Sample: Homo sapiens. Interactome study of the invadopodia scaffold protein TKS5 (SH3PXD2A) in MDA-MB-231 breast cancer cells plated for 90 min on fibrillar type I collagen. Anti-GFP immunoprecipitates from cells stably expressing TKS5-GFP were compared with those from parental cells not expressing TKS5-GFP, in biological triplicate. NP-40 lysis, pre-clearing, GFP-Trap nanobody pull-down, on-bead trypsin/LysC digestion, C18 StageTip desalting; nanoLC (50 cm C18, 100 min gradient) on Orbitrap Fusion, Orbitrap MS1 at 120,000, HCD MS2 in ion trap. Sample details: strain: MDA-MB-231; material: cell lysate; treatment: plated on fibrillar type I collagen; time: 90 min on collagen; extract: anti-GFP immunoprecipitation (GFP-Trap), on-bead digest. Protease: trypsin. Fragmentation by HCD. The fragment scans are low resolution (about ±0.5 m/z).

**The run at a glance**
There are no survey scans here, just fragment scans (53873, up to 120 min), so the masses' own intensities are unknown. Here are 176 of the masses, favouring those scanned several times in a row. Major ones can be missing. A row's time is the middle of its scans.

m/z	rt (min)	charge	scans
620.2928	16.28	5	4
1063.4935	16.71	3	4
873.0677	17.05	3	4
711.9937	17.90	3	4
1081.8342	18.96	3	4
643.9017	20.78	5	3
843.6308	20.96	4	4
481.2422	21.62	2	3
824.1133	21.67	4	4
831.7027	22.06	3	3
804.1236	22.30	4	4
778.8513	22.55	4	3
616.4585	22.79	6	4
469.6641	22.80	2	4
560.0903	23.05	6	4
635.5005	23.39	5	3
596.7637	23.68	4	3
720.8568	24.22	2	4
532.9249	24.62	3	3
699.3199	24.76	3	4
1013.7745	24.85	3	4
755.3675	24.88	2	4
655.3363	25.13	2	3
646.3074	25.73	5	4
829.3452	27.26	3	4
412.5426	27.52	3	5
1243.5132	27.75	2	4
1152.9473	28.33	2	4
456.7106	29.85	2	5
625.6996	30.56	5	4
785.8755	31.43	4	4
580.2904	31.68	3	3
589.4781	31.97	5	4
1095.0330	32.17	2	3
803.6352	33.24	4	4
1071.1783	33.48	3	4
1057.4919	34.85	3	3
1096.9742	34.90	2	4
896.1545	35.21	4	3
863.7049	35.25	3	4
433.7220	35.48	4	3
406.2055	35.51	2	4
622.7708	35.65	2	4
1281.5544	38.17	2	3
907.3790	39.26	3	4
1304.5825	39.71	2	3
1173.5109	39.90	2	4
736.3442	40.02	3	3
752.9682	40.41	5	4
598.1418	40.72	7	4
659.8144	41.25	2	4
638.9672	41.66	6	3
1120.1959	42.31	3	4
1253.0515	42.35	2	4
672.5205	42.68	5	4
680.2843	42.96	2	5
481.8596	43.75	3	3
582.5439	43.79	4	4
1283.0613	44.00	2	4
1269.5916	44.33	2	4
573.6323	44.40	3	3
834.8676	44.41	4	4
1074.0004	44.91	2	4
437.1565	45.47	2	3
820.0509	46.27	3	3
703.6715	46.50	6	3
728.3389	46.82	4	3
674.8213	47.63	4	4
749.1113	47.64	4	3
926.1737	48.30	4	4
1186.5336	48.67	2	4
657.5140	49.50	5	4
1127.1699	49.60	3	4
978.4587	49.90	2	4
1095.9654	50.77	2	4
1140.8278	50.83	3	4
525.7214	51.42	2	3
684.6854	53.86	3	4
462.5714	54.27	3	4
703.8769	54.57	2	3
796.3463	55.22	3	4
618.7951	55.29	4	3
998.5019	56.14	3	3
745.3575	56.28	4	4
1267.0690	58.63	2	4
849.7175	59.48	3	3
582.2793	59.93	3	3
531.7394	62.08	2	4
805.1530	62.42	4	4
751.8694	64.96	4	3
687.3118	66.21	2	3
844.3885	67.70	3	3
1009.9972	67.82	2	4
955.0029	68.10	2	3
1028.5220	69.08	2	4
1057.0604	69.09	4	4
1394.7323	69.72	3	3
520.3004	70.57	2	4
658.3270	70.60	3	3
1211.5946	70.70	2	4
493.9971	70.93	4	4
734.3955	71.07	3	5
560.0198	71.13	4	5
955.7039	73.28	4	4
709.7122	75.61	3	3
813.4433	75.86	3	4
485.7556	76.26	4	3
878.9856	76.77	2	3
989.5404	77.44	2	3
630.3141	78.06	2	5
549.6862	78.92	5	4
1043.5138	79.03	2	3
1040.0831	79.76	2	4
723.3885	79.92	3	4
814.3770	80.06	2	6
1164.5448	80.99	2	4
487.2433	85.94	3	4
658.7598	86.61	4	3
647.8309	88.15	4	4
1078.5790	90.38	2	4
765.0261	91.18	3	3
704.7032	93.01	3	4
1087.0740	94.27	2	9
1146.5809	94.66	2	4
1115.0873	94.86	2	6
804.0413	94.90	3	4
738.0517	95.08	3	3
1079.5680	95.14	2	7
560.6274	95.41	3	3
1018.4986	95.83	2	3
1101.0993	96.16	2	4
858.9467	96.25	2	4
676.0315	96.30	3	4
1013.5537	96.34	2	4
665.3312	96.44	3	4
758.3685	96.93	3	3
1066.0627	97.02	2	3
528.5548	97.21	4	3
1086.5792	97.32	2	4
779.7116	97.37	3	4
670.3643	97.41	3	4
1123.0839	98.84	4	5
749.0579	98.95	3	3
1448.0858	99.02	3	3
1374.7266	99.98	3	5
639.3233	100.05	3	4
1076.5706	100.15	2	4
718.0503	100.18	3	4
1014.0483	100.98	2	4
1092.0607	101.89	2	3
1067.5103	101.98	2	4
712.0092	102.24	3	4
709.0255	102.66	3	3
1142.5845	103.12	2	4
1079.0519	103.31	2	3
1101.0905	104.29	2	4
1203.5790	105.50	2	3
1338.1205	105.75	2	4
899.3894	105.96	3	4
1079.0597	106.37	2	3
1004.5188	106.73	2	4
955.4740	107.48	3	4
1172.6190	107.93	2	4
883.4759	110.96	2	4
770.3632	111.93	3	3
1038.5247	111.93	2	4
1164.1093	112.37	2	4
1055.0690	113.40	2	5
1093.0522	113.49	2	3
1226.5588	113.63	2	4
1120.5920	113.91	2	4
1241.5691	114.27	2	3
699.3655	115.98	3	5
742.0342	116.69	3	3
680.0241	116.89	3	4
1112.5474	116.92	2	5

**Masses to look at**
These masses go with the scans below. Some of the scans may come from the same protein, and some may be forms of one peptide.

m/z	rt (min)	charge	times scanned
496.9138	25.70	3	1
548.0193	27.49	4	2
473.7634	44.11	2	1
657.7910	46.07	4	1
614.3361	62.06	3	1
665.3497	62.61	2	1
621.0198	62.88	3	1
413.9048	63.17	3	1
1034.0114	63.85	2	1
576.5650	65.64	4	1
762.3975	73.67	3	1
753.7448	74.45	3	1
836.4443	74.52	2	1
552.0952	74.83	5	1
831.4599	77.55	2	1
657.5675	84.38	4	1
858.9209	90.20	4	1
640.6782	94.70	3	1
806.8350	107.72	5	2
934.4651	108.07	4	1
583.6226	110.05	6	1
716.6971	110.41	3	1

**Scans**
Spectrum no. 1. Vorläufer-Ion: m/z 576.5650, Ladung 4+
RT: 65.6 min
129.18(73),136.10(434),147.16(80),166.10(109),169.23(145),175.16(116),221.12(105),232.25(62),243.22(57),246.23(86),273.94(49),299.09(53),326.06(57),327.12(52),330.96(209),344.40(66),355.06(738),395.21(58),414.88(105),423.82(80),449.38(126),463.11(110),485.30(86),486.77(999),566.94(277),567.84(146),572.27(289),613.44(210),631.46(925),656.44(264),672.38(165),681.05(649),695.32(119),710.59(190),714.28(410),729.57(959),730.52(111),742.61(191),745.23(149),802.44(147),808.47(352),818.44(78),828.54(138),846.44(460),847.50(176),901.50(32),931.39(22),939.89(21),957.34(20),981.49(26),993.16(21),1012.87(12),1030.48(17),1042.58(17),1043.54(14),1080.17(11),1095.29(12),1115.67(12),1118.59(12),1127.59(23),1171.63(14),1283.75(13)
Possible identities:
1. YGVRVLGTPVETIELTEDRR - very high
Matched peaks:
129.18(73) [?],136.10(434) [immonium Y],147.16(80) [?],166.10(109) [y2++],169.23(145) [?],175.16(116) [y1],221.12(105) [b2],232.25(62) [?],243.22(57) [?],246.23(86) [?],273.94(49) [?],299.09(53) [?],326.06(57) [?],327.12(52) [?],330.96(209) [y2],344.40(66) [?],355.06(738) [?],395.21(58) [y6++],414.88(105) [?],423.82(80) [b8++],449.38(126) [?],463.11(110) [?],485.30(86) [?],486.77(999) [y12+++],566.94(277) [y9++],567.84(146) [?],572.27(289) [prec-H2O++++],613.44(210) [?],631.46(925) [y10++],656.44(264) [?],672.38(165) [?],681.05(649) [y11++],695.32(119) [y18+++],710.59(190) [b19+++],714.28(410) [y19+++],729.57(959) [y12++],730.52(111) [?],742.61(191) [?],745.23(149) [b7],802.44(147) [?],808.47(352) [y14++],818.44(78) [a8],828.54(138) [?],846.44(460) [b8],847.50(176) [b8 isotope],901.50(32) [?],931.39(22) [?],939.89(21) [?],957.34(20) [?],981.49(26) [?],993.16(21) [?],1012.87(12) [?],1030.48(17) [?],1042.58(17) [b10],1043.54(14) [?],1080.17(11) [?],1095.29(12) [?],1115.67(12) [?],1118.59(12) [?],1127.59(23) [?],1171.63(14) [b11],1283.75(13) [?]

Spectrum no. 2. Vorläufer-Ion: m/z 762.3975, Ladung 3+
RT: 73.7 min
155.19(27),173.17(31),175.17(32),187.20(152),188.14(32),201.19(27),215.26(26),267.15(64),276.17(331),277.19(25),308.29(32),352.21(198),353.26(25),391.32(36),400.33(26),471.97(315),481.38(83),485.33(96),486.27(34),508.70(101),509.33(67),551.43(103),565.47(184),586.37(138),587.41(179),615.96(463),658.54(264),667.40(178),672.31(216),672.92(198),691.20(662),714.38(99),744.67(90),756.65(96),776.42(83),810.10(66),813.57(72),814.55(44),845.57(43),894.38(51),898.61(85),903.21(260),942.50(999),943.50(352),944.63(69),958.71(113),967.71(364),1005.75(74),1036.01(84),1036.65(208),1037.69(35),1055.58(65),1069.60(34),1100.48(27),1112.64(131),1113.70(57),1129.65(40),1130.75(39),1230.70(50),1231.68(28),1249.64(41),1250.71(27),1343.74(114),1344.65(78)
Possible identities:
1. TLHEWLQQHGIPGLQGVDTR - very high
Matched peaks:
155.19(27) [?],173.17(31) [?],175.17(32) [y1],187.20(152) [a2],188.14(32) [?],201.19(27) [?],215.26(26) [b2],267.15(64) [?],276.17(331) [y2],277.19(25) [?],308.29(32) [?],352.21(198) [b3],353.26(25) [b3 isotope],391.32(36) [y3],400.33(26) [?],471.97(315) [y9++],481.38(83) [b4 or b12+++],485.33(96) [?],486.27(34) [?],508.70(101) [?],509.33(67) [?],551.43(103) [?],565.47(184) [?],586.37(138) [?],587.41(179) [b9++],615.96(463) [b10++],658.54(264) [?],667.40(178) [b5],672.31(216) [b11++],672.92(198) [?],691.20(662) [y18+++],714.38(99) [?],744.67(90) [y14-H2O++],756.65(96) [prec-H2O+++],776.42(83) [?],810.10(66) [y15++],813.57(72) [?],814.55(44) [?],845.57(43) [y8],894.38(51) [?],898.61(85) [b16++],903.21(260) [y16++],942.50(999) [y9],943.50(352) [y9 isotope],944.63(69) [?],958.71(113) [y17-H2O++],967.71(364) [y17++],1005.75(74) [b18++],1036.01(84) [y18++],1036.65(208) [b8],1037.69(35) [b8 isotope],1055.58(65) [y10],1069.60(34) [?],1100.48(27) [?],1112.64(131) [y11],1113.70(57) [y11 isotope],1129.65(40) [?],1130.75(39) [?],1230.70(50) [b10],1231.68(28) [?],1249.64(41) [y12],1250.71(27) [y12 isotope],1343.74(114) [b11],1344.65(78) [b11 isotope]

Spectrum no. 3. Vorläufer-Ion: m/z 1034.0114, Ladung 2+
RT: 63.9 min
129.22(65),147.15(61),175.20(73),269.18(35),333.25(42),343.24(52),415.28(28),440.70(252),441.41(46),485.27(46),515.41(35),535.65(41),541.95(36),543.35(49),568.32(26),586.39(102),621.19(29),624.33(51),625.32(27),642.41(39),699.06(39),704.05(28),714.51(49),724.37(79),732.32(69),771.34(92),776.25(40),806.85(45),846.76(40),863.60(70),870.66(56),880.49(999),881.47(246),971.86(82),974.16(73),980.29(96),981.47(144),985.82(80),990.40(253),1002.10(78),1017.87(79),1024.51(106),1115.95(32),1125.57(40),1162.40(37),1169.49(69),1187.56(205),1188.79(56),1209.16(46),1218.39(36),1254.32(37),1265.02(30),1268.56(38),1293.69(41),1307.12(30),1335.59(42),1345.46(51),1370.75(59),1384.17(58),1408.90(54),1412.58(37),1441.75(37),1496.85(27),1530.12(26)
Possible identities:
1. VNEISVEVDSDPRAAYFR - very high
Matched peaks:
129.22(65) [?],147.15(61) [?],175.20(73) [y1],269.18(35) [?],333.25(42) [?],343.24(52) [b3],415.28(28) [?],440.70(252) [?],441.41(46) [?],485.27(46) [y3],515.41(35) [a5],535.65(41) [?],541.95(36) [y9++],543.35(49) [b5],568.32(26) [?],586.39(102) [?],621.19(29) [?],624.33(51) [b6-H2O],625.32(27) [?],642.41(39) [b6],699.06(39) [?],704.05(28) [?],714.51(49) [?],724.37(79) [?],732.32(69) [?],771.34(92) [b7],776.25(40) [?],806.85(45) [?],846.76(40) [?],863.60(70) [?],870.66(56) [b8],880.49(999) [y7],881.47(246) [y7 isotope],971.86(82) [?],974.16(73) [?],980.29(96) [?],981.47(144) [?],985.82(80) [?],990.40(253) [?],1002.10(78) [?],1017.87(79) [?],1024.51(106) [prec-H2O++],1115.95(32) [?],1125.57(40) [?],1162.40(37) [?],1169.49(69) [b11-H2O],1187.56(205) [b11],1188.79(56) [?],1209.16(46) [?],1218.39(36) [?],1254.32(37) [?],1265.02(30) [?],1268.56(38) [?],1293.69(41) [?],1307.12(30) [?],1335.59(42) [?],1345.46(51) [?],1370.75(59) [?],1384.17(58) [?],1408.90(54) [?],1412.58(37) [?],1441.75(37) [?],1496.85(27) [?],1530.12(26) [?]

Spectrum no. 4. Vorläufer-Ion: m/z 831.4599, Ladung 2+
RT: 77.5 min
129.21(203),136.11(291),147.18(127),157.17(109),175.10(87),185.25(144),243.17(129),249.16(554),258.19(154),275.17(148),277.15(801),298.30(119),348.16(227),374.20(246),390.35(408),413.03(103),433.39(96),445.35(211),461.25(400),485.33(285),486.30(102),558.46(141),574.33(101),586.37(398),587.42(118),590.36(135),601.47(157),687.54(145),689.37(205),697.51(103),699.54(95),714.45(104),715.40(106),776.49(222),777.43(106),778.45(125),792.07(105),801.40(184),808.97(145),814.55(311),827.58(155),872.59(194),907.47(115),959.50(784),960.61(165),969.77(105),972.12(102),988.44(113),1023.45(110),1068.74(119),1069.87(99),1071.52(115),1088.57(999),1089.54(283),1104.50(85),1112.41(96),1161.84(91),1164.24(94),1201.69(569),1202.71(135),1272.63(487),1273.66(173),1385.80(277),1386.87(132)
Possible identities:
1. IYLAIESANELAVQK - very high
Matched peaks:
129.21(203) [?],136.11(291) [immonium Y],147.18(127) [y1],157.17(109) [?],175.10(87) [?],185.25(144) [?],243.17(129) [?],249.16(554) [a2],258.19(154) [y2-NH3],275.17(148) [y2],277.15(801) [b2],298.30(119) [?],348.16(227) [?],374.20(246) [y3],390.35(408) [b3],413.03(103) [?],433.39(96) [?],445.35(211) [y4],461.25(400) [b4],485.33(285) [?],486.30(102) [?],558.46(141) [y5],574.33(101) [b5],586.37(398) [?],587.42(118) [?],590.36(135) [?],601.47(157) [y11++],687.54(145) [y6],689.37(205) [?],697.51(103) [?],699.54(95) [?],714.45(104) [?],715.40(106) [?],776.49(222) [?],777.43(106) [?],778.45(125) [?],792.07(105) [?],801.40(184) [y7],808.97(145) [?],814.55(311) [?],827.58(155) [?],872.59(194) [y8],907.47(115) [?],959.50(784) [y9],960.61(165) [y9 isotope],969.77(105) [?],972.12(102) [?],988.44(113) [?],1023.45(110) [?],1068.74(119) [?],1069.87(99) [?],1071.52(115) [y10-NH3],1088.57(999) [y10],1089.54(283) [y10 isotope],1104.50(85) [b10],1112.41(96) [?],1161.84(91) [?],1164.24(94) [?],1201.69(569) [y11],1202.71(135) [y11 isotope],1272.63(487) [y12],1273.66(173) [y12 isotope],1385.80(277) [y13],1386.87(132) [y13 isotope]

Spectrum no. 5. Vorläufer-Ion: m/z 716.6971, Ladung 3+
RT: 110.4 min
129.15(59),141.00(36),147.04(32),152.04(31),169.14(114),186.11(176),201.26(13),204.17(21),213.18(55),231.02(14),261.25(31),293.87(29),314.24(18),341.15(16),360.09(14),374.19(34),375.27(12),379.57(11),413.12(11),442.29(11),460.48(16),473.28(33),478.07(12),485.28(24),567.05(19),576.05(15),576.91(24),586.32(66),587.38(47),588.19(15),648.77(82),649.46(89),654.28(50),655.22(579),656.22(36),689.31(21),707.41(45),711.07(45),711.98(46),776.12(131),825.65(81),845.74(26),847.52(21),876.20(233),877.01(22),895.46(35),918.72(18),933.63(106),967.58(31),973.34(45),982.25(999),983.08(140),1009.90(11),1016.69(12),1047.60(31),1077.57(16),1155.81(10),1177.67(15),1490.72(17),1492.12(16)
Possible identities:
1. GQPDTVQDALRFTMDVIGGK - very high
Matched peaks:
129.15(59) [y1-H2O],141.00(36) [?],147.04(32) [y1],152.04(31) [?],169.14(114) [b2-NH3],186.11(176) [b2],201.26(13) [?],204.17(21) [y2],213.18(55) [?],231.02(14) [?],261.25(31) [y3],293.87(29) [?],314.24(18) [?],341.15(16) [?],360.09(14) [?],374.19(34) [y4],375.27(12) [y4 isotope],379.57(11) [?],413.12(11) [?],442.29(11) [?],460.48(16) [?],473.28(33) [y5],478.07(12) [?],485.28(24) [?],567.05(19) [?],576.05(15) [?],576.91(24) [?],586.32(66) [?],587.38(47) [?],588.19(15) [?],648.77(82) [?],649.46(89) [y18-NH3+++ or y18-H2O+++],654.28(50) [y12++],655.22(579) [y18+++],656.22(36) [?],689.31(21) [?],707.41(45) [?],711.07(45) [?],711.98(46) [y13++],776.12(131) [y14++],825.65(81) [y15++],845.74(26) [?],847.52(21) [?],876.20(233) [y16++],877.01(22) [?],895.46(35) [b9-NH3],918.72(18) [?],933.63(106) [y17++],967.58(31) [y9],973.34(45) [?],982.25(999) [y18++],983.08(140) [?],1009.90(11) [?],1016.69(12) [?],1047.60(31) [?],1077.57(16) [?],1155.81(10) [?],1177.67(15) [?],1490.72(17) [?],1492.12(16) [?]

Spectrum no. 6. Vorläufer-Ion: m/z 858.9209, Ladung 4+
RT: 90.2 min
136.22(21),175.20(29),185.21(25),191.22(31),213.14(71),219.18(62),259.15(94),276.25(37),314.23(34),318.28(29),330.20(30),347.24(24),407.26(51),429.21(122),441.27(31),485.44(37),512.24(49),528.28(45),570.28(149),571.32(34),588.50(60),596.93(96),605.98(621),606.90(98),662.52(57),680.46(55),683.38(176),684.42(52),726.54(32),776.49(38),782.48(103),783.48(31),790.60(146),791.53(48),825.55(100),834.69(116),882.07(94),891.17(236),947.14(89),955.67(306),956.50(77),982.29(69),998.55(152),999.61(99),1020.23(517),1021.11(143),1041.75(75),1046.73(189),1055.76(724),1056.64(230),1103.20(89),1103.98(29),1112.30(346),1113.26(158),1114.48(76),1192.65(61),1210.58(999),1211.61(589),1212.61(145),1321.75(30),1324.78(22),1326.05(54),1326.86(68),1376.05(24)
Possible identities:
1. AFVASRGTKQEEFESIEEALPDTDVLYMTR - very high
Matched peaks:
136.22(21) [immonium Y],175.20(29) [y1],185.21(25) [?],191.22(31) [a2],213.14(71) [?],219.18(62) [b2],259.15(94) [y2-NH3],276.25(37) [y2],314.23(34) [?],318.28(29) [b3],330.20(30) [?],347.24(24) [?],407.26(51) [y3],429.21(122) [?],441.27(31) [?],485.44(37) [?],512.24(49) [?],528.28(45) [?],570.28(149) [y4],571.32(34) [y4 isotope],588.50(60) [?],596.93(96) [?],605.98(621) [y10++],606.90(98) [?],662.52(57) [y11++],680.46(55) [?],683.38(176) [y5],684.42(52) [y5 isotope],726.54(32) [b13++],776.49(38) [?],782.48(103) [y6],783.48(31) [y6 isotope],790.60(146) [b8],791.53(48) [b8 isotope],825.55(100) [b15-H2O++],834.69(116) [b15++],882.07(94) [b16-H2O++ or y22+++],891.17(236) [b16++],947.14(89) [?],955.67(306) [b17++],956.50(77) [?],982.29(69) [?],998.55(152) [y8],999.61(99) [y8 isotope],1020.23(517) [b18++],1021.11(143) [?],1041.75(75) [?],1046.73(189) [b19-H2O++ or b10],1055.76(724) [b19++],1056.64(230) [?],1103.20(89) [b20-H2O++],1103.98(29) [?],1112.30(346) [b20++],1113.26(158) [?],1114.48(76) [?],1192.65(61) [y10-H2O],1210.58(999) [y10],1211.61(589) [y10 isotope],1212.61(145) [?],1321.75(30) [?],1324.78(22) [?],1326.05(54) [?],1326.86(68) [?],1376.05(24) [?]

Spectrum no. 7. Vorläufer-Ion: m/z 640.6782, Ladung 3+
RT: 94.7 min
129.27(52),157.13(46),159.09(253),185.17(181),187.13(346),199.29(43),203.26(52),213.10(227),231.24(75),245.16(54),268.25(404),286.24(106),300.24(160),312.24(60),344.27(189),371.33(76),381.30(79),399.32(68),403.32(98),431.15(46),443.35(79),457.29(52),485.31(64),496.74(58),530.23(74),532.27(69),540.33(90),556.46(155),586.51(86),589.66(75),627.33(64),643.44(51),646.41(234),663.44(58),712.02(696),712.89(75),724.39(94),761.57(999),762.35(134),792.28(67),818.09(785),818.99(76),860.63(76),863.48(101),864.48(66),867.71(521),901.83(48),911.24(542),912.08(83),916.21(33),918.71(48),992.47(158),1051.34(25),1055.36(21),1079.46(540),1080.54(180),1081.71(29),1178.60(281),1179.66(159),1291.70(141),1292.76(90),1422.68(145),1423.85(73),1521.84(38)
Possible identities:
1. VSVIVMLVSEAEMEKQK - very high
Matched peaks:
129.27(52) [?],157.13(46) [?],159.09(253) [a2],185.17(181) [?],187.13(346) [b2],199.29(43) [?],203.26(52) [?],213.10(227) [?],231.24(75) [?],245.16(54) [?],268.25(404) [b3-H2O],286.24(106) [b3],300.24(160) [?],312.24(60) [?],344.27(189) [?],371.33(76) [a4],381.30(79) [b4-H2O],399.32(68) [b4],403.32(98) [y3],431.15(46) [?],443.35(79) [?],457.29(52) [?],485.31(64) [?],496.74(58) [y8++],530.23(74) [?],532.27(69) [y4],540.33(90) [y9++],556.46(155) [?],586.51(86) [?],589.66(75) [?],627.33(64) [?],643.44(51) [?],646.41(234) [y11++],663.44(58) [y5],712.02(696) [y12++],712.89(75) [?],724.39(94) [b7-H2O],761.57(999) [y13++],762.35(134) [?],792.28(67) [y6],818.09(785) [y14++],818.99(76) [?],860.63(76) [?],863.48(101) [y7],864.48(66) [y7 isotope],867.71(521) [y15++],901.83(48) [?],911.24(542) [y16++],912.08(83) [?],916.21(33) [?],918.71(48) [?],992.47(158) [y8],1051.34(25) [?],1055.36(21) [?],1079.46(540) [y9],1080.54(180) [y9 isotope],1081.71(29) [?],1178.60(281) [y10],1179.66(159) [y10 isotope],1291.70(141) [y11],1292.76(90) [y11 isotope],1422.68(145) [y12],1423.85(73) [y12 isotope],1521.84(38) [y13]

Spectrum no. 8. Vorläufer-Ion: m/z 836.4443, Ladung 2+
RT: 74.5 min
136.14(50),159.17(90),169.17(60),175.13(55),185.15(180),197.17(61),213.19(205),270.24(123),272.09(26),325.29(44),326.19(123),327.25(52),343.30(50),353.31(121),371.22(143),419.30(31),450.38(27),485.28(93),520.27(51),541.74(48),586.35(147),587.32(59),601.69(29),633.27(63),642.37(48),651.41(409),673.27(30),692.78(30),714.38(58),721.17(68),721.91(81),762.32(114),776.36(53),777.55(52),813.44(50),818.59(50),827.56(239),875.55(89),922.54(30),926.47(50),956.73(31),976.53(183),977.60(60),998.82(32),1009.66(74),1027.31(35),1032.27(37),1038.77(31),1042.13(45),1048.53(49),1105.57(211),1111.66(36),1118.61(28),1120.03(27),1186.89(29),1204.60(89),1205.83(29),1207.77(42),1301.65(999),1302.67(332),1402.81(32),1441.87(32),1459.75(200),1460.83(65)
Possible identities:
1. VLGTPVETIELTEDR - very high
Matched peaks:
136.14(50) [?],159.17(90) [?],169.17(60) [?],175.13(55) [y1],185.15(180) [a2],197.17(61) [?],213.19(205) [b2],270.24(123) [b3],272.09(26) [y2-H2O],325.29(44) [?],326.19(123) [?],327.25(52) [?],343.30(50) [a4],353.31(121) [b4-H2O],371.22(143) [b4],419.30(31) [y3],450.38(27) [b5-H2O],485.28(93) [?],520.27(51) [y4],541.74(48) [?],586.35(147) [?],587.32(59) [?],601.69(29) [?],633.27(63) [y5],642.37(48) [y11-H2O++],651.41(409) [y11++],673.27(30) [?],692.78(30) [?],714.38(58) [?],721.17(68) [?],721.91(81) [?],762.32(114) [y6],776.36(53) [?],777.55(52) [?],813.44(50) [?],818.59(50) [?],827.56(239) [prec-H2O++],875.55(89) [y7],922.54(30) [?],926.47(50) [?],956.73(31) [?],976.53(183) [y8],977.60(60) [y8 isotope],998.82(32) [?],1009.66(74) [?],1027.31(35) [?],1032.27(37) [?],1038.77(31) [?],1042.13(45) [?],1048.53(49) [?],1105.57(211) [y9],1111.66(36) [?],1118.61(28) [?],1120.03(27) [?],1186.89(29) [?],1204.60(89) [y10],1205.83(29) [?],1207.77(42) [?],1301.65(999) [y11],1302.67(332) [y11 isotope],1402.81(32) [y12],1441.87(32) [y13-H2O],1459.75(200) [y13],1460.83(65) [y13 isotope]

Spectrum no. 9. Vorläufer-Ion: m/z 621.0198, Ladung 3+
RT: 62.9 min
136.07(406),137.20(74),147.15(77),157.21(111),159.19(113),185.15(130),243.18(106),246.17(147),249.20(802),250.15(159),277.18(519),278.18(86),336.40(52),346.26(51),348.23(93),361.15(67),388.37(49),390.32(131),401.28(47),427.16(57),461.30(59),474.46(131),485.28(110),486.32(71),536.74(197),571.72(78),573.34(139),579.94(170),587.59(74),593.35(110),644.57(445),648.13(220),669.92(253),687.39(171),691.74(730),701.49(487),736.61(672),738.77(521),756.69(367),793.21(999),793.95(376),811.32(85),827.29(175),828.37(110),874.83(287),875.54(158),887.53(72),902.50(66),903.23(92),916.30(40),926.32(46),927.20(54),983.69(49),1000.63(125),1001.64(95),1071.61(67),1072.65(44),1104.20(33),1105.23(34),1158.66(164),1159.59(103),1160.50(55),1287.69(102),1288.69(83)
Relative to scan 4, this peptide measures about 199.13 Da heavier. The peaks in common include that scan's b2, b3, b4 and y1. Shifted by that mass: that scan's y2 to 474.46 (y4 here), y3 to 573.34 (y5 here), y7 to 1000.63 (y9 here), y8 to 1071.61 (y10 here), y9 to 1158.66 (y11 here).
Possible identities:
1. IYLAIESANELAVQKAK - very high
Matched peaks:
136.07(406) [immonium Y],137.20(74) [?],147.15(77) [y1],157.21(111) [?],159.19(113) [?],185.15(130) [?],243.18(106) [?],246.17(147) [?],249.20(802) [a2],250.15(159) [?],277.18(519) [b2],278.18(86) [?],336.40(52) [?],346.26(51) [y3],348.23(93) [?],361.15(67) [?],388.37(49) [?],390.32(131) [b3],401.28(47) [?],427.16(57) [?],461.30(59) [b4],474.46(131) [y4],485.28(110) [?],486.32(71) [?],536.74(197) [y10++],571.72(78) [?],573.34(139) [y5],579.94(170) [y11++],587.59(74) [?],593.35(110) [?],644.57(445) [y6 or y12++],648.13(220) [?],669.92(253) [?],687.39(171) [?],691.74(730) [?],701.49(487) [?],736.61(672) [y14++],738.77(521) [?],756.69(367) [?],793.21(999) [y15++],793.95(376) [?],811.32(85) [?],827.29(175) [?],828.37(110) [?],874.83(287) [y16++],875.54(158) [?],887.53(72) [?],902.50(66) [?],903.23(92) [?],916.30(40) [?],926.32(46) [?],927.20(54) [?],983.69(49) [y9-NH3],1000.63(125) [y9],1001.64(95) [y9 isotope],1071.61(67) [y10],1072.65(44) [y10 isotope],1104.20(33) [?],1105.23(34) [?],1158.66(164) [y11],1159.59(103) [y11 isotope],1160.50(55) [?],1287.69(102) [y12],1288.69(83) [?]

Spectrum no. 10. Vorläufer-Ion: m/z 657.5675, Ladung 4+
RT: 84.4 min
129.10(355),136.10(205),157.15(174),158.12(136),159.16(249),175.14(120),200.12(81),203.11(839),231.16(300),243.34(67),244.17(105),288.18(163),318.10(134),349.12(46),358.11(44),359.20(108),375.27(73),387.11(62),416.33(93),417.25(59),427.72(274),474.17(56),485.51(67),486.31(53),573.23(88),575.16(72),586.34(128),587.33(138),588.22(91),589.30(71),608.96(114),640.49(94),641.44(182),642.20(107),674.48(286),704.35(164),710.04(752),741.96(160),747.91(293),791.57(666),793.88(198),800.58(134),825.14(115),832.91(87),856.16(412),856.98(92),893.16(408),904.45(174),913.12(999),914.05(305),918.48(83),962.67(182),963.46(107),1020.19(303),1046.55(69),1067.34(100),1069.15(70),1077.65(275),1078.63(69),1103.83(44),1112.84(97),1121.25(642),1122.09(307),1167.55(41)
Possible identities:
1. MVGVSDDVNEYAMALRDTEDKLR - very high
Matched peaks:
129.10(355) [?],136.10(205) [immonium Y],157.15(174) [y1-H2O],158.12(136) [?],159.16(249) [?],175.14(120) [y1],200.12(81) [?],203.11(839) [a2],231.16(300) [b2],243.34(67) [?],244.17(105) [?],288.18(163) [y2 or b3],318.10(134) [?],349.12(46) [?],358.11(44) [?],359.20(108) [a4],375.27(73) [?],387.11(62) [b4],416.33(93) [y3],417.25(59) [?],427.72(274) [?],474.17(56) [b5],485.51(67) [?],486.31(53) [?],573.23(88) [?],575.16(72) [?],586.34(128) [?],587.33(138) [?],588.22(91) [?],589.30(71) [?],608.96(114) [y10++ or y15+++],640.49(94) [?],641.44(182) [?],642.20(107) [?],674.48(286) [y11++],704.35(164) [b7],710.04(752) [y12++],741.96(160) [b14++],747.91(293) [y19+++],791.57(666) [y13++],793.88(198) [?],800.58(134) [?],825.14(115) [?],832.91(87) [y22+++],856.16(412) [y14++],856.98(92) [?],893.16(408) [?],904.45(174) [?],913.12(999) [y15++],914.05(305) [?],918.48(83) [?],962.67(182) [y16++],963.46(107) [?],1020.19(303) [y17++],1046.55(69) [b10],1067.34(100) [?],1069.15(70) [?],1077.65(275) [y18++],1078.63(69) [?],1103.83(44) [?],1112.84(97) [?],1121.25(642) [y19++],1122.09(307) [?],1167.55(41) [?]

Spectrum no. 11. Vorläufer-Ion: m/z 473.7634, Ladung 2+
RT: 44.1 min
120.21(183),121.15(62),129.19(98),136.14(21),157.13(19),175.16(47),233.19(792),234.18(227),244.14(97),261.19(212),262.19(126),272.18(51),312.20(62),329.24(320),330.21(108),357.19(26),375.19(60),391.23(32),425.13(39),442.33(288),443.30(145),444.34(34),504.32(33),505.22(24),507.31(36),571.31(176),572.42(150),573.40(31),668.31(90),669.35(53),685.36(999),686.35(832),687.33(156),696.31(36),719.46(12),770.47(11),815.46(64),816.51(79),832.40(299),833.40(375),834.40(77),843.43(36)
Possible identities:
1. LEVTELSR - very high
Matched peaks:
120.21(183) [?],121.15(62) [?],129.19(98) [?],136.14(21) [?],157.13(19) [y1-H2O],175.16(47) [y1],233.19(792) [?],234.18(227) [?],244.14(97) [y2-H2O],261.19(212) [?],262.19(126) [y2],272.18(51) [?],312.20(62) [?],329.24(320) [?],330.21(108) [?],357.19(26) [y3-H2O],375.19(60) [y3],391.23(32) [?],425.13(39) [?],442.33(288) [?],443.30(145) [b4],444.34(34) [b4 isotope],504.32(33) [y4],505.22(24) [?],507.31(36) [?],571.31(176) [?],572.42(150) [?],573.40(31) [?],668.31(90) [?],669.35(53) [?],685.36(999) [b6],686.35(832) [?],687.33(156) [?],696.31(36) [?],719.46(12) [?],770.47(11) [?],815.46(64) [y7-H2O],816.51(79) [y7-NH3],832.40(299) [?],833.40(375) [y7],834.40(77) [y7 isotope],843.43(36) [?]

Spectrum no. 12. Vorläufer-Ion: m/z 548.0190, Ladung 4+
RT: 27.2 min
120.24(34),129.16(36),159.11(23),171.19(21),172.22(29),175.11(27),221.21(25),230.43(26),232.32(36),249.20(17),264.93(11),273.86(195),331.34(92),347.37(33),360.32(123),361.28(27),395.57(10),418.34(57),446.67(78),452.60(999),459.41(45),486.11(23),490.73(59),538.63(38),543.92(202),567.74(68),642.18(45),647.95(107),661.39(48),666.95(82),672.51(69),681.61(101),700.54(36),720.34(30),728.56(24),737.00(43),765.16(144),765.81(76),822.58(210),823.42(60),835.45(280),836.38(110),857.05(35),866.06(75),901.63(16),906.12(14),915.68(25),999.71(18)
Possible identities:
1. KPRQHSGDHENLMNVPSDK - high
Matched peaks:
120.24(34) [?],129.16(36) [y1-H2O],159.11(23) [?],171.19(21) [?],172.22(29) [?],175.11(27) [y3++],221.21(25) [?],230.43(26) [?],232.32(36) [?],249.20(17) [?],264.93(11) [?],273.86(195) [?],331.34(92) [y3-H2O],347.37(33) [?],360.32(123) [?],361.28(27) [?],395.57(10) [?],418.34(57) [?],446.67(78) [?],452.60(999) [y8++],459.41(45) [?],486.11(23) [?],490.73(59) [?],538.63(38) [?],543.92(202) [prec-H2O++++],567.74(68) [?],642.18(45) [?],647.95(107) [?],661.39(48) [?],666.95(82) [?],672.51(69) [?],681.61(101) [b18+++ or y18-H2O+++],700.54(36) [?],720.34(30) [?],728.56(24) [y13++],737.00(43) [?],765.16(144) [?],765.81(76) [b13++],822.58(210) [?],823.42(60) [?],835.45(280) [?],836.38(110) [?],857.05(35) [?],866.06(75) [?],901.63(16) [?],906.12(14) [?],915.68(25) [?],999.71(18) [?]

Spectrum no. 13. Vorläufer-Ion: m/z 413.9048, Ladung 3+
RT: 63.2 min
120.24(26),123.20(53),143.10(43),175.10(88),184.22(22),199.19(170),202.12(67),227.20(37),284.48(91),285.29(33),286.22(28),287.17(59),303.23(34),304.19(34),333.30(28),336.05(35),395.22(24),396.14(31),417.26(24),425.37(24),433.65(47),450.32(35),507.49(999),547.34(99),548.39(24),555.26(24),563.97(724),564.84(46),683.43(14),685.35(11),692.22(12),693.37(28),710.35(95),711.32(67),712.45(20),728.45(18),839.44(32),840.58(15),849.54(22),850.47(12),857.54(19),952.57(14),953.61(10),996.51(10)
Possible identities:
1. LLFRYPFQR - very high
Matched peaks:
120.24(26) [immonium F],123.20(53) [?],143.10(43) [?],175.10(88) [y1],184.22(22) [?],199.19(170) [a2],202.12(67) [?],227.20(37) [b2],284.48(91) [?],285.29(33) [?],286.22(28) [?],287.17(59) [?],303.23(34) [y2],304.19(34) [?],333.30(28) [?],336.05(35) [?],395.22(24) [?],396.14(31) [?],417.26(24) [?],425.37(24) [?],433.65(47) [?],450.32(35) [y3],507.49(999) [y7++],547.34(99) [y4],548.39(24) [y4 isotope],555.26(24) [?],563.97(724) [y8++],564.84(46) [?],683.43(14) [?],685.35(11) [?],692.22(12) [?],693.37(28) [?],710.35(95) [y5],711.32(67) [?],712.45(20) [?],728.45(18) [?],839.44(32) [?],840.58(15) [?],849.54(22) [?],850.47(12) [?],857.54(19) [?],952.57(14) [?],953.61(10) [?],996.51(10) [?]

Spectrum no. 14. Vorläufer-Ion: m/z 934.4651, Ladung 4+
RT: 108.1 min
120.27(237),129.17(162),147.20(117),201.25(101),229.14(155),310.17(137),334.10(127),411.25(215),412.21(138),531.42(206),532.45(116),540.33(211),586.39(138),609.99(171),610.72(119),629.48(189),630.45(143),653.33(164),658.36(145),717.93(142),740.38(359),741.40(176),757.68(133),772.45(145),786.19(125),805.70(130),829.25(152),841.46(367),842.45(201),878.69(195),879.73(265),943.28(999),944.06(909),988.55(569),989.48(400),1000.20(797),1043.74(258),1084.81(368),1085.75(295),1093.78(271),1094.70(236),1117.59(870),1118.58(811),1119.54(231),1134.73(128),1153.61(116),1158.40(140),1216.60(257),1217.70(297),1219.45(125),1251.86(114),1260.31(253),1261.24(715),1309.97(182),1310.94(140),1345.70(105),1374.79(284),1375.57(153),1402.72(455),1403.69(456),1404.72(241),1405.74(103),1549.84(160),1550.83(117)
Possible identities:
1. SSLKDPEKGMWGLVNNAGISTFGEVEFTSLETYK - very high
Matched peaks:
120.27(237) [?],129.17(162) [y1-H2O],147.20(117) [y1],201.25(101) [?],229.14(155) [?],310.17(137) [y2],334.10(127) [?],411.25(215) [y3],412.21(138) [?],531.42(206) [b5],532.45(116) [?],540.33(211) [y4],586.39(138) [?],609.99(171) [?],610.72(119) [?],629.48(189) [?],630.45(143) [?],653.33(164) [y5],658.36(145) [?],717.93(142) [?],740.38(359) [y6],741.40(176) [y6 isotope],757.68(133) [?],772.45(145) [?],786.19(125) [?],805.70(130) [?],829.25(152) [?],841.46(367) [y7],842.45(201) [y7 isotope],878.69(195) [?],879.73(265) [?],943.28(999) [b18++],944.06(909) [?],988.55(569) [y8],989.48(400) [y8 isotope],1000.20(797) [?],1043.74(258) [?],1084.81(368) [b21-H2O++],1085.75(295) [?],1093.78(271) [b21++],1094.70(236) [?],1117.59(870) [y9],1118.58(811) [?],1119.54(231) [?],1134.73(128) [?],1153.61(116) [y21++],1158.40(140) [?],1216.60(257) [y10],1217.70(297) [?],1219.45(125) [?],1251.86(114) [?],1260.31(253) [b24++],1261.24(715) [?],1309.97(182) [b25++],1310.94(140) [?],1345.70(105) [y11],1374.79(284) [?],1375.57(153) [?],1402.72(455) [y12],1403.69(456) [y12 isotope],1404.72(241) [?],1405.74(103) [?],1549.84(160) [y13],1550.83(117) [y13 isotope]

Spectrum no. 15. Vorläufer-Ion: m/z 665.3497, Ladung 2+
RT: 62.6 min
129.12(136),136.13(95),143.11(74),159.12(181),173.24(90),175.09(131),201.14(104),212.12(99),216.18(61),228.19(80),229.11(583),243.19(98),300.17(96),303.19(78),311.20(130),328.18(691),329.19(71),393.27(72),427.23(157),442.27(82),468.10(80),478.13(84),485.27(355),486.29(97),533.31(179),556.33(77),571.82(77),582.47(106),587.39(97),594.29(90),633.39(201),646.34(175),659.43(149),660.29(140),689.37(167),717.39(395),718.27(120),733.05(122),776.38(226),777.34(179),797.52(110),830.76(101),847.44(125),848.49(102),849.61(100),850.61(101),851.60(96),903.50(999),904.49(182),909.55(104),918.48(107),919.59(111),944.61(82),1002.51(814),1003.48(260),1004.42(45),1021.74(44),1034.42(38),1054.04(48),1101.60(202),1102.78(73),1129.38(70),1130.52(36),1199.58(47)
Possible identities:
1. NNVVWALTEQR - very high
Matched peaks:
129.12(136) [?],136.13(95) [?],143.11(74) [?],159.12(181) [immonium W],173.24(90) [?],175.09(131) [y1],201.14(104) [a2],212.12(99) [b2-NH3],216.18(61) [?],228.19(80) [?],229.11(583) [b2],243.19(98) [?],300.17(96) [a3],303.19(78) [y2],311.20(130) [b3-NH3],328.18(691) [b3],329.19(71) [?],393.27(72) [?],427.23(157) [b4],442.27(82) [?],468.10(80) [?],478.13(84) [?],485.27(355) [?],486.29(97) [?],533.31(179) [y4],556.33(77) [?],571.82(77) [?],582.47(106) [?],587.39(97) [?],594.29(90) [?],633.39(201) [?],646.34(175) [y5],659.43(149) [?],660.29(140) [?],689.37(167) [?],717.39(395) [y6],718.27(120) [y6 isotope],733.05(122) [?],776.38(226) [?],777.34(179) [?],797.52(110) [b7],830.76(101) [?],847.44(125) [?],848.49(102) [?],849.61(100) [?],850.61(101) [?],851.60(96) [?],903.50(999) [y7],904.49(182) [y7 isotope],909.55(104) [?],918.48(107) [?],919.59(111) [?],944.61(82) [?],1002.51(814) [y8],1003.48(260) [y8 isotope],1004.42(45) [?],1021.74(44) [?],1034.42(38) [?],1054.04(48) [?],1101.60(202) [y9],1102.78(73) [y9 isotope],1129.38(70) [?],1130.52(36) [?],1199.58(47) [?]

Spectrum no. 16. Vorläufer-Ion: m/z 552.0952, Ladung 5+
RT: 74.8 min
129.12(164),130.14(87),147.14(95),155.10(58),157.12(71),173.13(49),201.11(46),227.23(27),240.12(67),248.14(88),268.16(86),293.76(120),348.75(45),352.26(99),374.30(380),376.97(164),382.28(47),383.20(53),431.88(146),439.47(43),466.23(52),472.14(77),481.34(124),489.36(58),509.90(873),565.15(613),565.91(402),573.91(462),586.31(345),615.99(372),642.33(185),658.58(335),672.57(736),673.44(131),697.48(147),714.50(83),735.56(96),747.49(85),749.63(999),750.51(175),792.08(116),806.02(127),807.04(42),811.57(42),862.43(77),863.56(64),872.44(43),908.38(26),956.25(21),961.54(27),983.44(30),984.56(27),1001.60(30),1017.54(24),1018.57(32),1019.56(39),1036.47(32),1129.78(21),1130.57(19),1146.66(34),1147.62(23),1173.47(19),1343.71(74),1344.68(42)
Against scan 2, the neutral mass is about 471.27 Da heavier. Shared peaks include scan 2's b3, b8, b10++, b11 and b11++. Shifted by that mass: that scan's y2 to 747.49 (y6 here), y3 to 862.43 (y7 here).
Possible identities:
1. TLHEWLQQHGIPGLQGVDTRELTK - very high
Matched peaks:
129.12(164) [y1-H2O],130.14(87) [?],147.14(95) [y1],155.10(58) [?],157.12(71) [?],173.13(49) [?],201.11(46) [?],227.23(27) [?],240.12(67) [?],248.14(88) [y2],268.16(86) [?],293.76(120) [?],348.75(45) [?],352.26(99) [b3],374.30(380) [y6++],376.97(164) [?],382.28(47) [?],383.20(53) [?],431.88(146) [y7++],439.47(43) [?],466.23(52) [?],472.14(77) [?],481.34(124) [?],489.36(58) [?],509.90(873) [y14+++ or y9++],565.15(613) [?],565.91(402) [?],573.91(462) [y10++],586.31(345) [?],615.99(372) [b10++],642.33(185) [?],658.58(335) [y12++],672.57(736) [b11++],673.44(131) [?],697.48(147) [y19+++],714.50(83) [?],735.56(96) [?],747.49(85) [y6],749.63(999) [b13++],750.51(175) [?],792.08(116) [?],806.02(127) [b14++],807.04(42) [?],811.57(42) [?],862.43(77) [y7],863.56(64) [?],872.44(43) [?],908.38(26) [b7],956.25(21) [?],961.54(27) [y8],983.44(30) [?],984.56(27) [?],1001.60(30) [y9-NH3],1017.54(24) [?],1018.57(32) [?],1019.56(39) [b8-NH3],1036.47(32) [b8],1129.78(21) [?],1130.57(19) [?],1146.66(34) [y10],1147.62(23) [y10 isotope],1173.47(19) [b9],1343.71(74) [b11],1344.68(42) [b11 isotope]

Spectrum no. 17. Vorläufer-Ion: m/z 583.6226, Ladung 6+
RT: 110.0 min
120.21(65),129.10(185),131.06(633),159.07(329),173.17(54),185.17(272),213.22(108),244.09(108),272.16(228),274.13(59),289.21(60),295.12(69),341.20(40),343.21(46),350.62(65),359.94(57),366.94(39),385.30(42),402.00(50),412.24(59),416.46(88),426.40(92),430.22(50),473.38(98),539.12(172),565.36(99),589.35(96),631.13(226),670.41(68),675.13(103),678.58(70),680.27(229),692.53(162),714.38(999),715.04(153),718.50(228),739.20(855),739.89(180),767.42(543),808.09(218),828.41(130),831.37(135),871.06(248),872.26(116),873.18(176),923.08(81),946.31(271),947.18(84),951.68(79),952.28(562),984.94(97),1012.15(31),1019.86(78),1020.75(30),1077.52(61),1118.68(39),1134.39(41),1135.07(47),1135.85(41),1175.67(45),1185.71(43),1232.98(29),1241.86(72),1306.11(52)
Possible identities:
1. SADGVIVSGVKDVDDFFEHERTFLLEYHNR picked at isotope +2 - very high
Matched peaks:
120.21(65) [immonium F],129.10(185) [?],131.06(633) [a2],159.07(329) [b2],173.17(54) [?],185.17(272) [?],213.22(108) [?],244.09(108) [?],272.16(228) [y2-NH3 or b6++],274.13(59) [b3],289.21(60) [y2],295.12(69) [y4++],341.20(40) [?],343.21(46) [?],350.62(65) [?],359.94(57) [y5++],366.94(39) [?],385.30(42) [?],402.00(50) [?],412.24(59) [b5-H2O],416.46(88) [y6++],426.40(92) [y3],430.22(50) [b5],473.38(98) [?],539.12(172) [?],565.36(99) [?],589.35(96) [y4],631.13(226) [?],670.41(68) [?],675.13(103) [y10++],678.58(70) [?],680.27(229) [y15+++],692.53(162) [?],714.38(999) [?],715.04(153) [?],718.50(228) [y5 or y16+++],739.20(855) [y11++],739.89(180) [?],767.42(543) [?],808.09(218) [y12++],828.41(130) [y19+++],831.37(135) [y6],871.06(248) [y20+++],872.26(116) [?],873.18(176) [?],923.08(81) [y22+++],946.31(271) [?],947.18(84) [?],951.68(79) [?],952.28(562) [y23+++],984.94(97) [y24+++],1012.15(31) [?],1019.86(78) [?],1020.75(30) [?],1077.52(61) [?],1118.68(39) [?],1134.39(41) [y17++],1135.07(47) [?],1135.85(41) [?],1175.67(45) [?],1185.71(43) [?],1232.98(29) [?],1241.86(72) [y19++],1306.11(52) [?]

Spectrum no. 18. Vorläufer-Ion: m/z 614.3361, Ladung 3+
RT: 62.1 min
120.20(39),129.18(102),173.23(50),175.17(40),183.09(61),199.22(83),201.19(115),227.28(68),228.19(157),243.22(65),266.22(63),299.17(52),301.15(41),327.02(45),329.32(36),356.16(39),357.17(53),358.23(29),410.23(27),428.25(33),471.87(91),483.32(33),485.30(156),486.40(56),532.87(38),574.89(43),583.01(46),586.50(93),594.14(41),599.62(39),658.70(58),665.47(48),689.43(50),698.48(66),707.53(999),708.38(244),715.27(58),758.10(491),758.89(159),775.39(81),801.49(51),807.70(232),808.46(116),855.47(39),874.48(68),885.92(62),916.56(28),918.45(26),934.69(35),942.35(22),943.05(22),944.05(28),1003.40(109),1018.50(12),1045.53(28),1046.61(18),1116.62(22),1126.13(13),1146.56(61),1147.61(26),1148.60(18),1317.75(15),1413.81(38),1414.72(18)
Possible identities:
1. AGVVTPGITEDQLWRAK - very high
Matched peaks:
120.20(39) [?],129.18(102) [b2 or y1-H2O],173.23(50) [?],175.17(40) [?],183.09(61) [?],199.22(83) [?],201.19(115) [y2-NH3],227.28(68) [?],228.19(157) [b3],243.22(65) [?],266.22(63) [?],299.17(52) [?],301.15(41) [?],327.02(45) [?],329.32(36) [?],356.16(39) [?],357.17(53) [y3-NH3],358.23(29) [?],410.23(27) [b5-H2O],428.25(33) [b5],471.87(91) [y12+++],483.32(33) [?],485.30(156) [?],486.40(56) [?],532.87(38) [?],574.89(43) [?],583.01(46) [?],586.50(93) [?],594.14(41) [?],599.62(39) [?],658.70(58) [?],665.47(48) [?],689.43(50) [?],698.48(66) [?],707.53(999) [y12++],708.38(244) [?],715.27(58) [?],758.10(491) [y13++],758.89(159) [?],775.39(81) [?],801.49(51) [y6],807.70(232) [y14++],808.46(116) [?],855.47(39) [?],874.48(68) [?],885.92(62) [?],916.56(28) [y7],918.45(26) [?],934.69(35) [?],942.35(22) [?],943.05(22) [?],944.05(28) [?],1003.40(109) [?],1018.50(12) [?],1045.53(28) [y8],1046.61(18) [y8 isotope],1116.62(22) [?],1126.13(13) [?],1146.56(61) [y9],1147.61(26) [y9 isotope],1148.60(18) [?],1317.75(15) [?],1413.81(38) [y12],1414.72(18) [y12 isotope]

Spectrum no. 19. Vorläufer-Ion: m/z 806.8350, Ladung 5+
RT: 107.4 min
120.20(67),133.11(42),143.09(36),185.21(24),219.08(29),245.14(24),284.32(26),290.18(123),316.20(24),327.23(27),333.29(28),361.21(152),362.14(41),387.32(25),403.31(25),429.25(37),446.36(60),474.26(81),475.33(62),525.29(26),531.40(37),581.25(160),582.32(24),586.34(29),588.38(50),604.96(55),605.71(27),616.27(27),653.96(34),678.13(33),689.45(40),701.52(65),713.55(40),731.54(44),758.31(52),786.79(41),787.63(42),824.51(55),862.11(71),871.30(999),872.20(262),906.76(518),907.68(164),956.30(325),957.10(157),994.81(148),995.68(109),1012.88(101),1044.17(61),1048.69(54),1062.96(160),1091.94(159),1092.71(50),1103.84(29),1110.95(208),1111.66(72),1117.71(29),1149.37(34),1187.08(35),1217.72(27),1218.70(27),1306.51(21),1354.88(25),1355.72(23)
Possible identities:
1. AAFALGGLGSGFASNREELSALVAPAFAHTSQVLVDKSLK - very high
Matched peaks:
120.20(67) [immonium F],133.11(42) [?],143.09(36) [b2],185.21(24) [?],219.08(29) [?],245.14(24) [?],284.32(26) [?],290.18(123) [b3],316.20(24) [?],327.23(27) [?],333.29(28) [?],361.21(152) [b4],362.14(41) [b4 isotope],387.32(25) [?],403.31(25) [?],429.25(37) [?],446.36(60) [?],474.26(81) [b5],475.33(62) [?],525.29(26) [?],531.40(37) [b6],581.25(160) [?],582.32(24) [?],586.34(29) [?],588.38(50) [b7],604.96(55) [?],605.71(27) [?],616.27(27) [?],653.96(34) [?],678.13(33) [?],689.45(40) [y6],701.52(65) [b8],713.55(40) [y13++],731.54(44) [?],758.31(52) [b9],786.79(41) [?],787.63(42) [?],824.51(55) [?],862.11(71) [?],871.30(999) [y16++],872.20(262) [?],906.76(518) [y17++],907.68(164) [?],956.30(325) [y18++],957.10(157) [?],994.81(148) [y28+++],995.68(109) [?],1012.88(101) [y19++],1044.17(61) [?],1048.69(54) [?],1062.96(160) [y30+++],1091.94(159) [y21++ or y31+++],1092.71(50) [?],1103.84(29) [?],1110.95(208) [y32+++],1111.66(72) [?],1117.71(29) [?],1149.37(34) [?],1187.08(35) [?],1217.72(27) [y11],1218.70(27) [?],1306.51(21) [?],1354.88(25) [y12],1355.72(23) [y12 isotope]

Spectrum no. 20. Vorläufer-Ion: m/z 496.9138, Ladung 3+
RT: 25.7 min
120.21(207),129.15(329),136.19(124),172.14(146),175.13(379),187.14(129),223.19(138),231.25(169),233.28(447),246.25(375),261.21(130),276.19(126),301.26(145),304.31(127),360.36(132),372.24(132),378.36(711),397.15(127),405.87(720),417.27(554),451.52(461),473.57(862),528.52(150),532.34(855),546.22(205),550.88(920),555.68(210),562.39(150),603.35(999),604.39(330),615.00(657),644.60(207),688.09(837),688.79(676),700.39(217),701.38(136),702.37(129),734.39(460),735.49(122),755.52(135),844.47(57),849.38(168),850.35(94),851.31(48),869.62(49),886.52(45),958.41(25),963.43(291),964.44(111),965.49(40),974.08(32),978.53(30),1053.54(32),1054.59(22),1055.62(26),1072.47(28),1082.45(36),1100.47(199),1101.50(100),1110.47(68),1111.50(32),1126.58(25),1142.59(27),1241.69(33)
Possible identities:
1. LFKHNDMADLER - very high
Matched peaks:
120.21(207) [immonium F],129.15(329) [?],136.19(124) [?],172.14(146) [?],175.13(379) [y1],187.14(129) [?],223.19(138) [?],231.25(169) [?],233.28(447) [a2],246.25(375) [?],261.21(130) [b2],276.19(126) [?],301.26(145) [?],304.31(127) [y2],360.36(132) [?],372.24(132) [b3-NH3],378.36(711) [b6++],397.15(127) [?],405.87(720) [?],417.27(554) [y3],451.52(461) [?],473.57(862) [?],528.52(150) [?],532.34(855) [y4],546.22(205) [?],550.88(920) [y9++],555.68(210) [?],562.39(150) [?],603.35(999) [y5],604.39(330) [y5 isotope],615.00(657) [y10++],644.60(207) [?],688.09(837) [y11++],688.79(676) [?],700.39(217) [?],701.38(136) [?],702.37(129) [?],734.39(460) [y6],735.49(122) [y6 isotope],755.52(135) [b6],844.47(57) [?],849.38(168) [y7],850.35(94) [y7 isotope],851.31(48) [?],869.62(49) [?],886.52(45) [b7],958.41(25) [?],963.43(291) [y8],964.44(111) [y8 isotope],965.49(40) [?],974.08(32) [?],978.53(30) [?],1053.54(32) [?],1054.59(22) [?],1055.62(26) [?],1072.47(28) [b9],1082.45(36) [y9-H2O],1100.47(199) [y9],1101.50(100) [y9 isotope],1110.47(68) [?],1111.50(32) [?],1126.58(25) [?],1142.59(27) [?],1241.69(33) [?]

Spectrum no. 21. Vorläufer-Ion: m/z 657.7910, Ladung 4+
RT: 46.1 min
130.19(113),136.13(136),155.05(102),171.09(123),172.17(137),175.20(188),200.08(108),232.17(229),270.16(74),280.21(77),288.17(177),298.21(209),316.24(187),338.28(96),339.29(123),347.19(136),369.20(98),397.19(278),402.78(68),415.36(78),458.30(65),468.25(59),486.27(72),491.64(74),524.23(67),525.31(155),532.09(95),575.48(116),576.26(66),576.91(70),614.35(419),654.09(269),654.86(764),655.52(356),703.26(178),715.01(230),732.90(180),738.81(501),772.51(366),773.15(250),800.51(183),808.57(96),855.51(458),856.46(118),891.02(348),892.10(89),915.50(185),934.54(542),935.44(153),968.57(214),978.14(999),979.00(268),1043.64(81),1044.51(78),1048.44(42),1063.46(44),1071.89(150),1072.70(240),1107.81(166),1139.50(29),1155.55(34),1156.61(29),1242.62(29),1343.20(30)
Possible identities: none found

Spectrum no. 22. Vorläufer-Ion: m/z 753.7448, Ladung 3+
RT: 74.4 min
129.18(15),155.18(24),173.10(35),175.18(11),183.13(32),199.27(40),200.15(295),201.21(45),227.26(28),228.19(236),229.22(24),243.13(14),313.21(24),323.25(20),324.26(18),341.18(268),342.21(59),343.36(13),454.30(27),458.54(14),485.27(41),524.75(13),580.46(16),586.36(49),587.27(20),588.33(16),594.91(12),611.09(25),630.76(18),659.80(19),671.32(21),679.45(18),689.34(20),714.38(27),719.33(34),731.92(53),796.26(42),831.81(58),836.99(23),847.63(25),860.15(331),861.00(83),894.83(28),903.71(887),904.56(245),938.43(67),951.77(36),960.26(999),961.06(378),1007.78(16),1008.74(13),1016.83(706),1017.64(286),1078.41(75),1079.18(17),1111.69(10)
Possible identities:
1. NLLLSGAQLEASRNIVQNYR - very high
Matched peaks:
129.18(15) [?],155.18(24) [?],173.10(35) [?],175.18(11) [?],183.13(32) [?],199.27(40) [?],200.15(295) [a2],201.21(45) [?],227.26(28) [?],228.19(236) [b2],229.22(24) [?],243.13(14) [?],313.21(24) [a3],323.25(20) [?],324.26(18) [?],341.18(268) [b3],342.21(59) [?],343.36(13) [?],454.30(27) [b4],458.54(14) [?],485.27(41) [?],524.75(13) [?],580.46(16) [?],586.36(49) [?],587.27(20) [?],588.33(16) [?],594.91(12) [?],611.09(25) [y10++],630.76(18) [?],659.80(19) [?],671.32(21) [?],679.45(18) [?],689.34(20) [?],714.38(27) [?],719.33(34) [?],731.92(53) [y12++],796.26(42) [y13++],831.81(58) [?],836.99(23) [?],847.63(25) [?],860.15(331) [y15++],861.00(83) [?],894.83(28) [?],903.71(887) [y16++],904.56(245) [?],938.43(67) [?],951.77(36) [?],960.26(999) [y17++],961.06(378) [?],1007.78(16) [?],1008.74(13) [?],1016.83(706) [y18++],1017.64(286) [?],1078.41(75) [?],1079.18(17) [?],1111.69(10) [?]

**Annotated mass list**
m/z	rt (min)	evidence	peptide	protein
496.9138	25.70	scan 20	LFKHNDMADLER	SPTLC1
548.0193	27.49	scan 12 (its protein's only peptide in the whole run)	KPRQHSGDHENLMNVPSDK	PAG1 (rests on one peptide)
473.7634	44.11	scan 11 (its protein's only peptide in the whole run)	LEVTELSR	BBOF1 (rests on one peptide)
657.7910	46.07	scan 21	unknown	-
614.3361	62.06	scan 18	AGVVTPGITEDQLWRAK	SFXN3
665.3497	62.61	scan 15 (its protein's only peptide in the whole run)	NNVVWALTEQR	TECPR2 (rests on one peptide)
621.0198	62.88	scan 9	IYLAIESANELAVQKAK	DDX46
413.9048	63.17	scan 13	LLFRYPFQR	NPRL3
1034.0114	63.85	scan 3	VNEISVEVDSDPRAAYFR	CAD
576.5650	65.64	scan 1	YGVRVLGTPVETIELTEDRR	CAD
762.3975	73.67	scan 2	TLHEWLQQHGIPGLQGVDTR	CAD
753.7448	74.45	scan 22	NLLLSGAQLEASRNIVQNYR	SFXN3
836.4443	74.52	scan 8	VLGTPVETIELTEDR	CAD
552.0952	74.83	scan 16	TLHEWLQQHGIPGLQGVDTRELTK	CAD
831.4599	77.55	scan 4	IYLAIESANELAVQK	DDX46
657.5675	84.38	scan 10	MVGVSDDVNEYAMALRDTEDKLR	RNF123
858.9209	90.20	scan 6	AFVASRGTKQEEFESIEEALPDTDVLYMTR	CAD
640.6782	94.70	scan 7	VSVIVMLVSEAEMEKQK	PTPN23
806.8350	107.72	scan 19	AAFALGGLGSGFASNREELSALVAPAFAHTSQVLVDKSLK	CAD
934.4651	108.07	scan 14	SSLKDPEKGMWGLVNNAGISTFGEVEFTSLETYK	BDH1
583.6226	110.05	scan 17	SADGVIVSGVKDVDDFFEHERTFLLEYHNR picked at isotope +2	SNX6
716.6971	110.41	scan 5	GQPDTVQDALRFTMDVIGGK	PTPN23

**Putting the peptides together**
- Scans 1, 2, 3, 6, 8, 16 and 19: 7 peptides of Multifunctional protein CAD (CAD, P27708). These scans cover residues 103-126, 497-516, 556-595, 2117-2146 and 2188-2205 of its 2225 residues.
- Scans 4 and 9: 2 peptides of Probable ATP-dependent RNA helicase DDX46 (DDX46, Q7L014). These scans cover residues 986-1002 of its 1031 residues.
- Scans 5 and 7: 2 peptides of Tyrosine-protein phosphatase non-receptor type 23 (PTPN23, Q9H3S7). These scans cover residues 289-308 and 1282-1298 of its 1636 residues.
- Scans 18 and 22: 2 peptides of Sideroflexin-3 (SFXN3, Q9BWM7). These scans cover residues 35-71 of its 321 residues.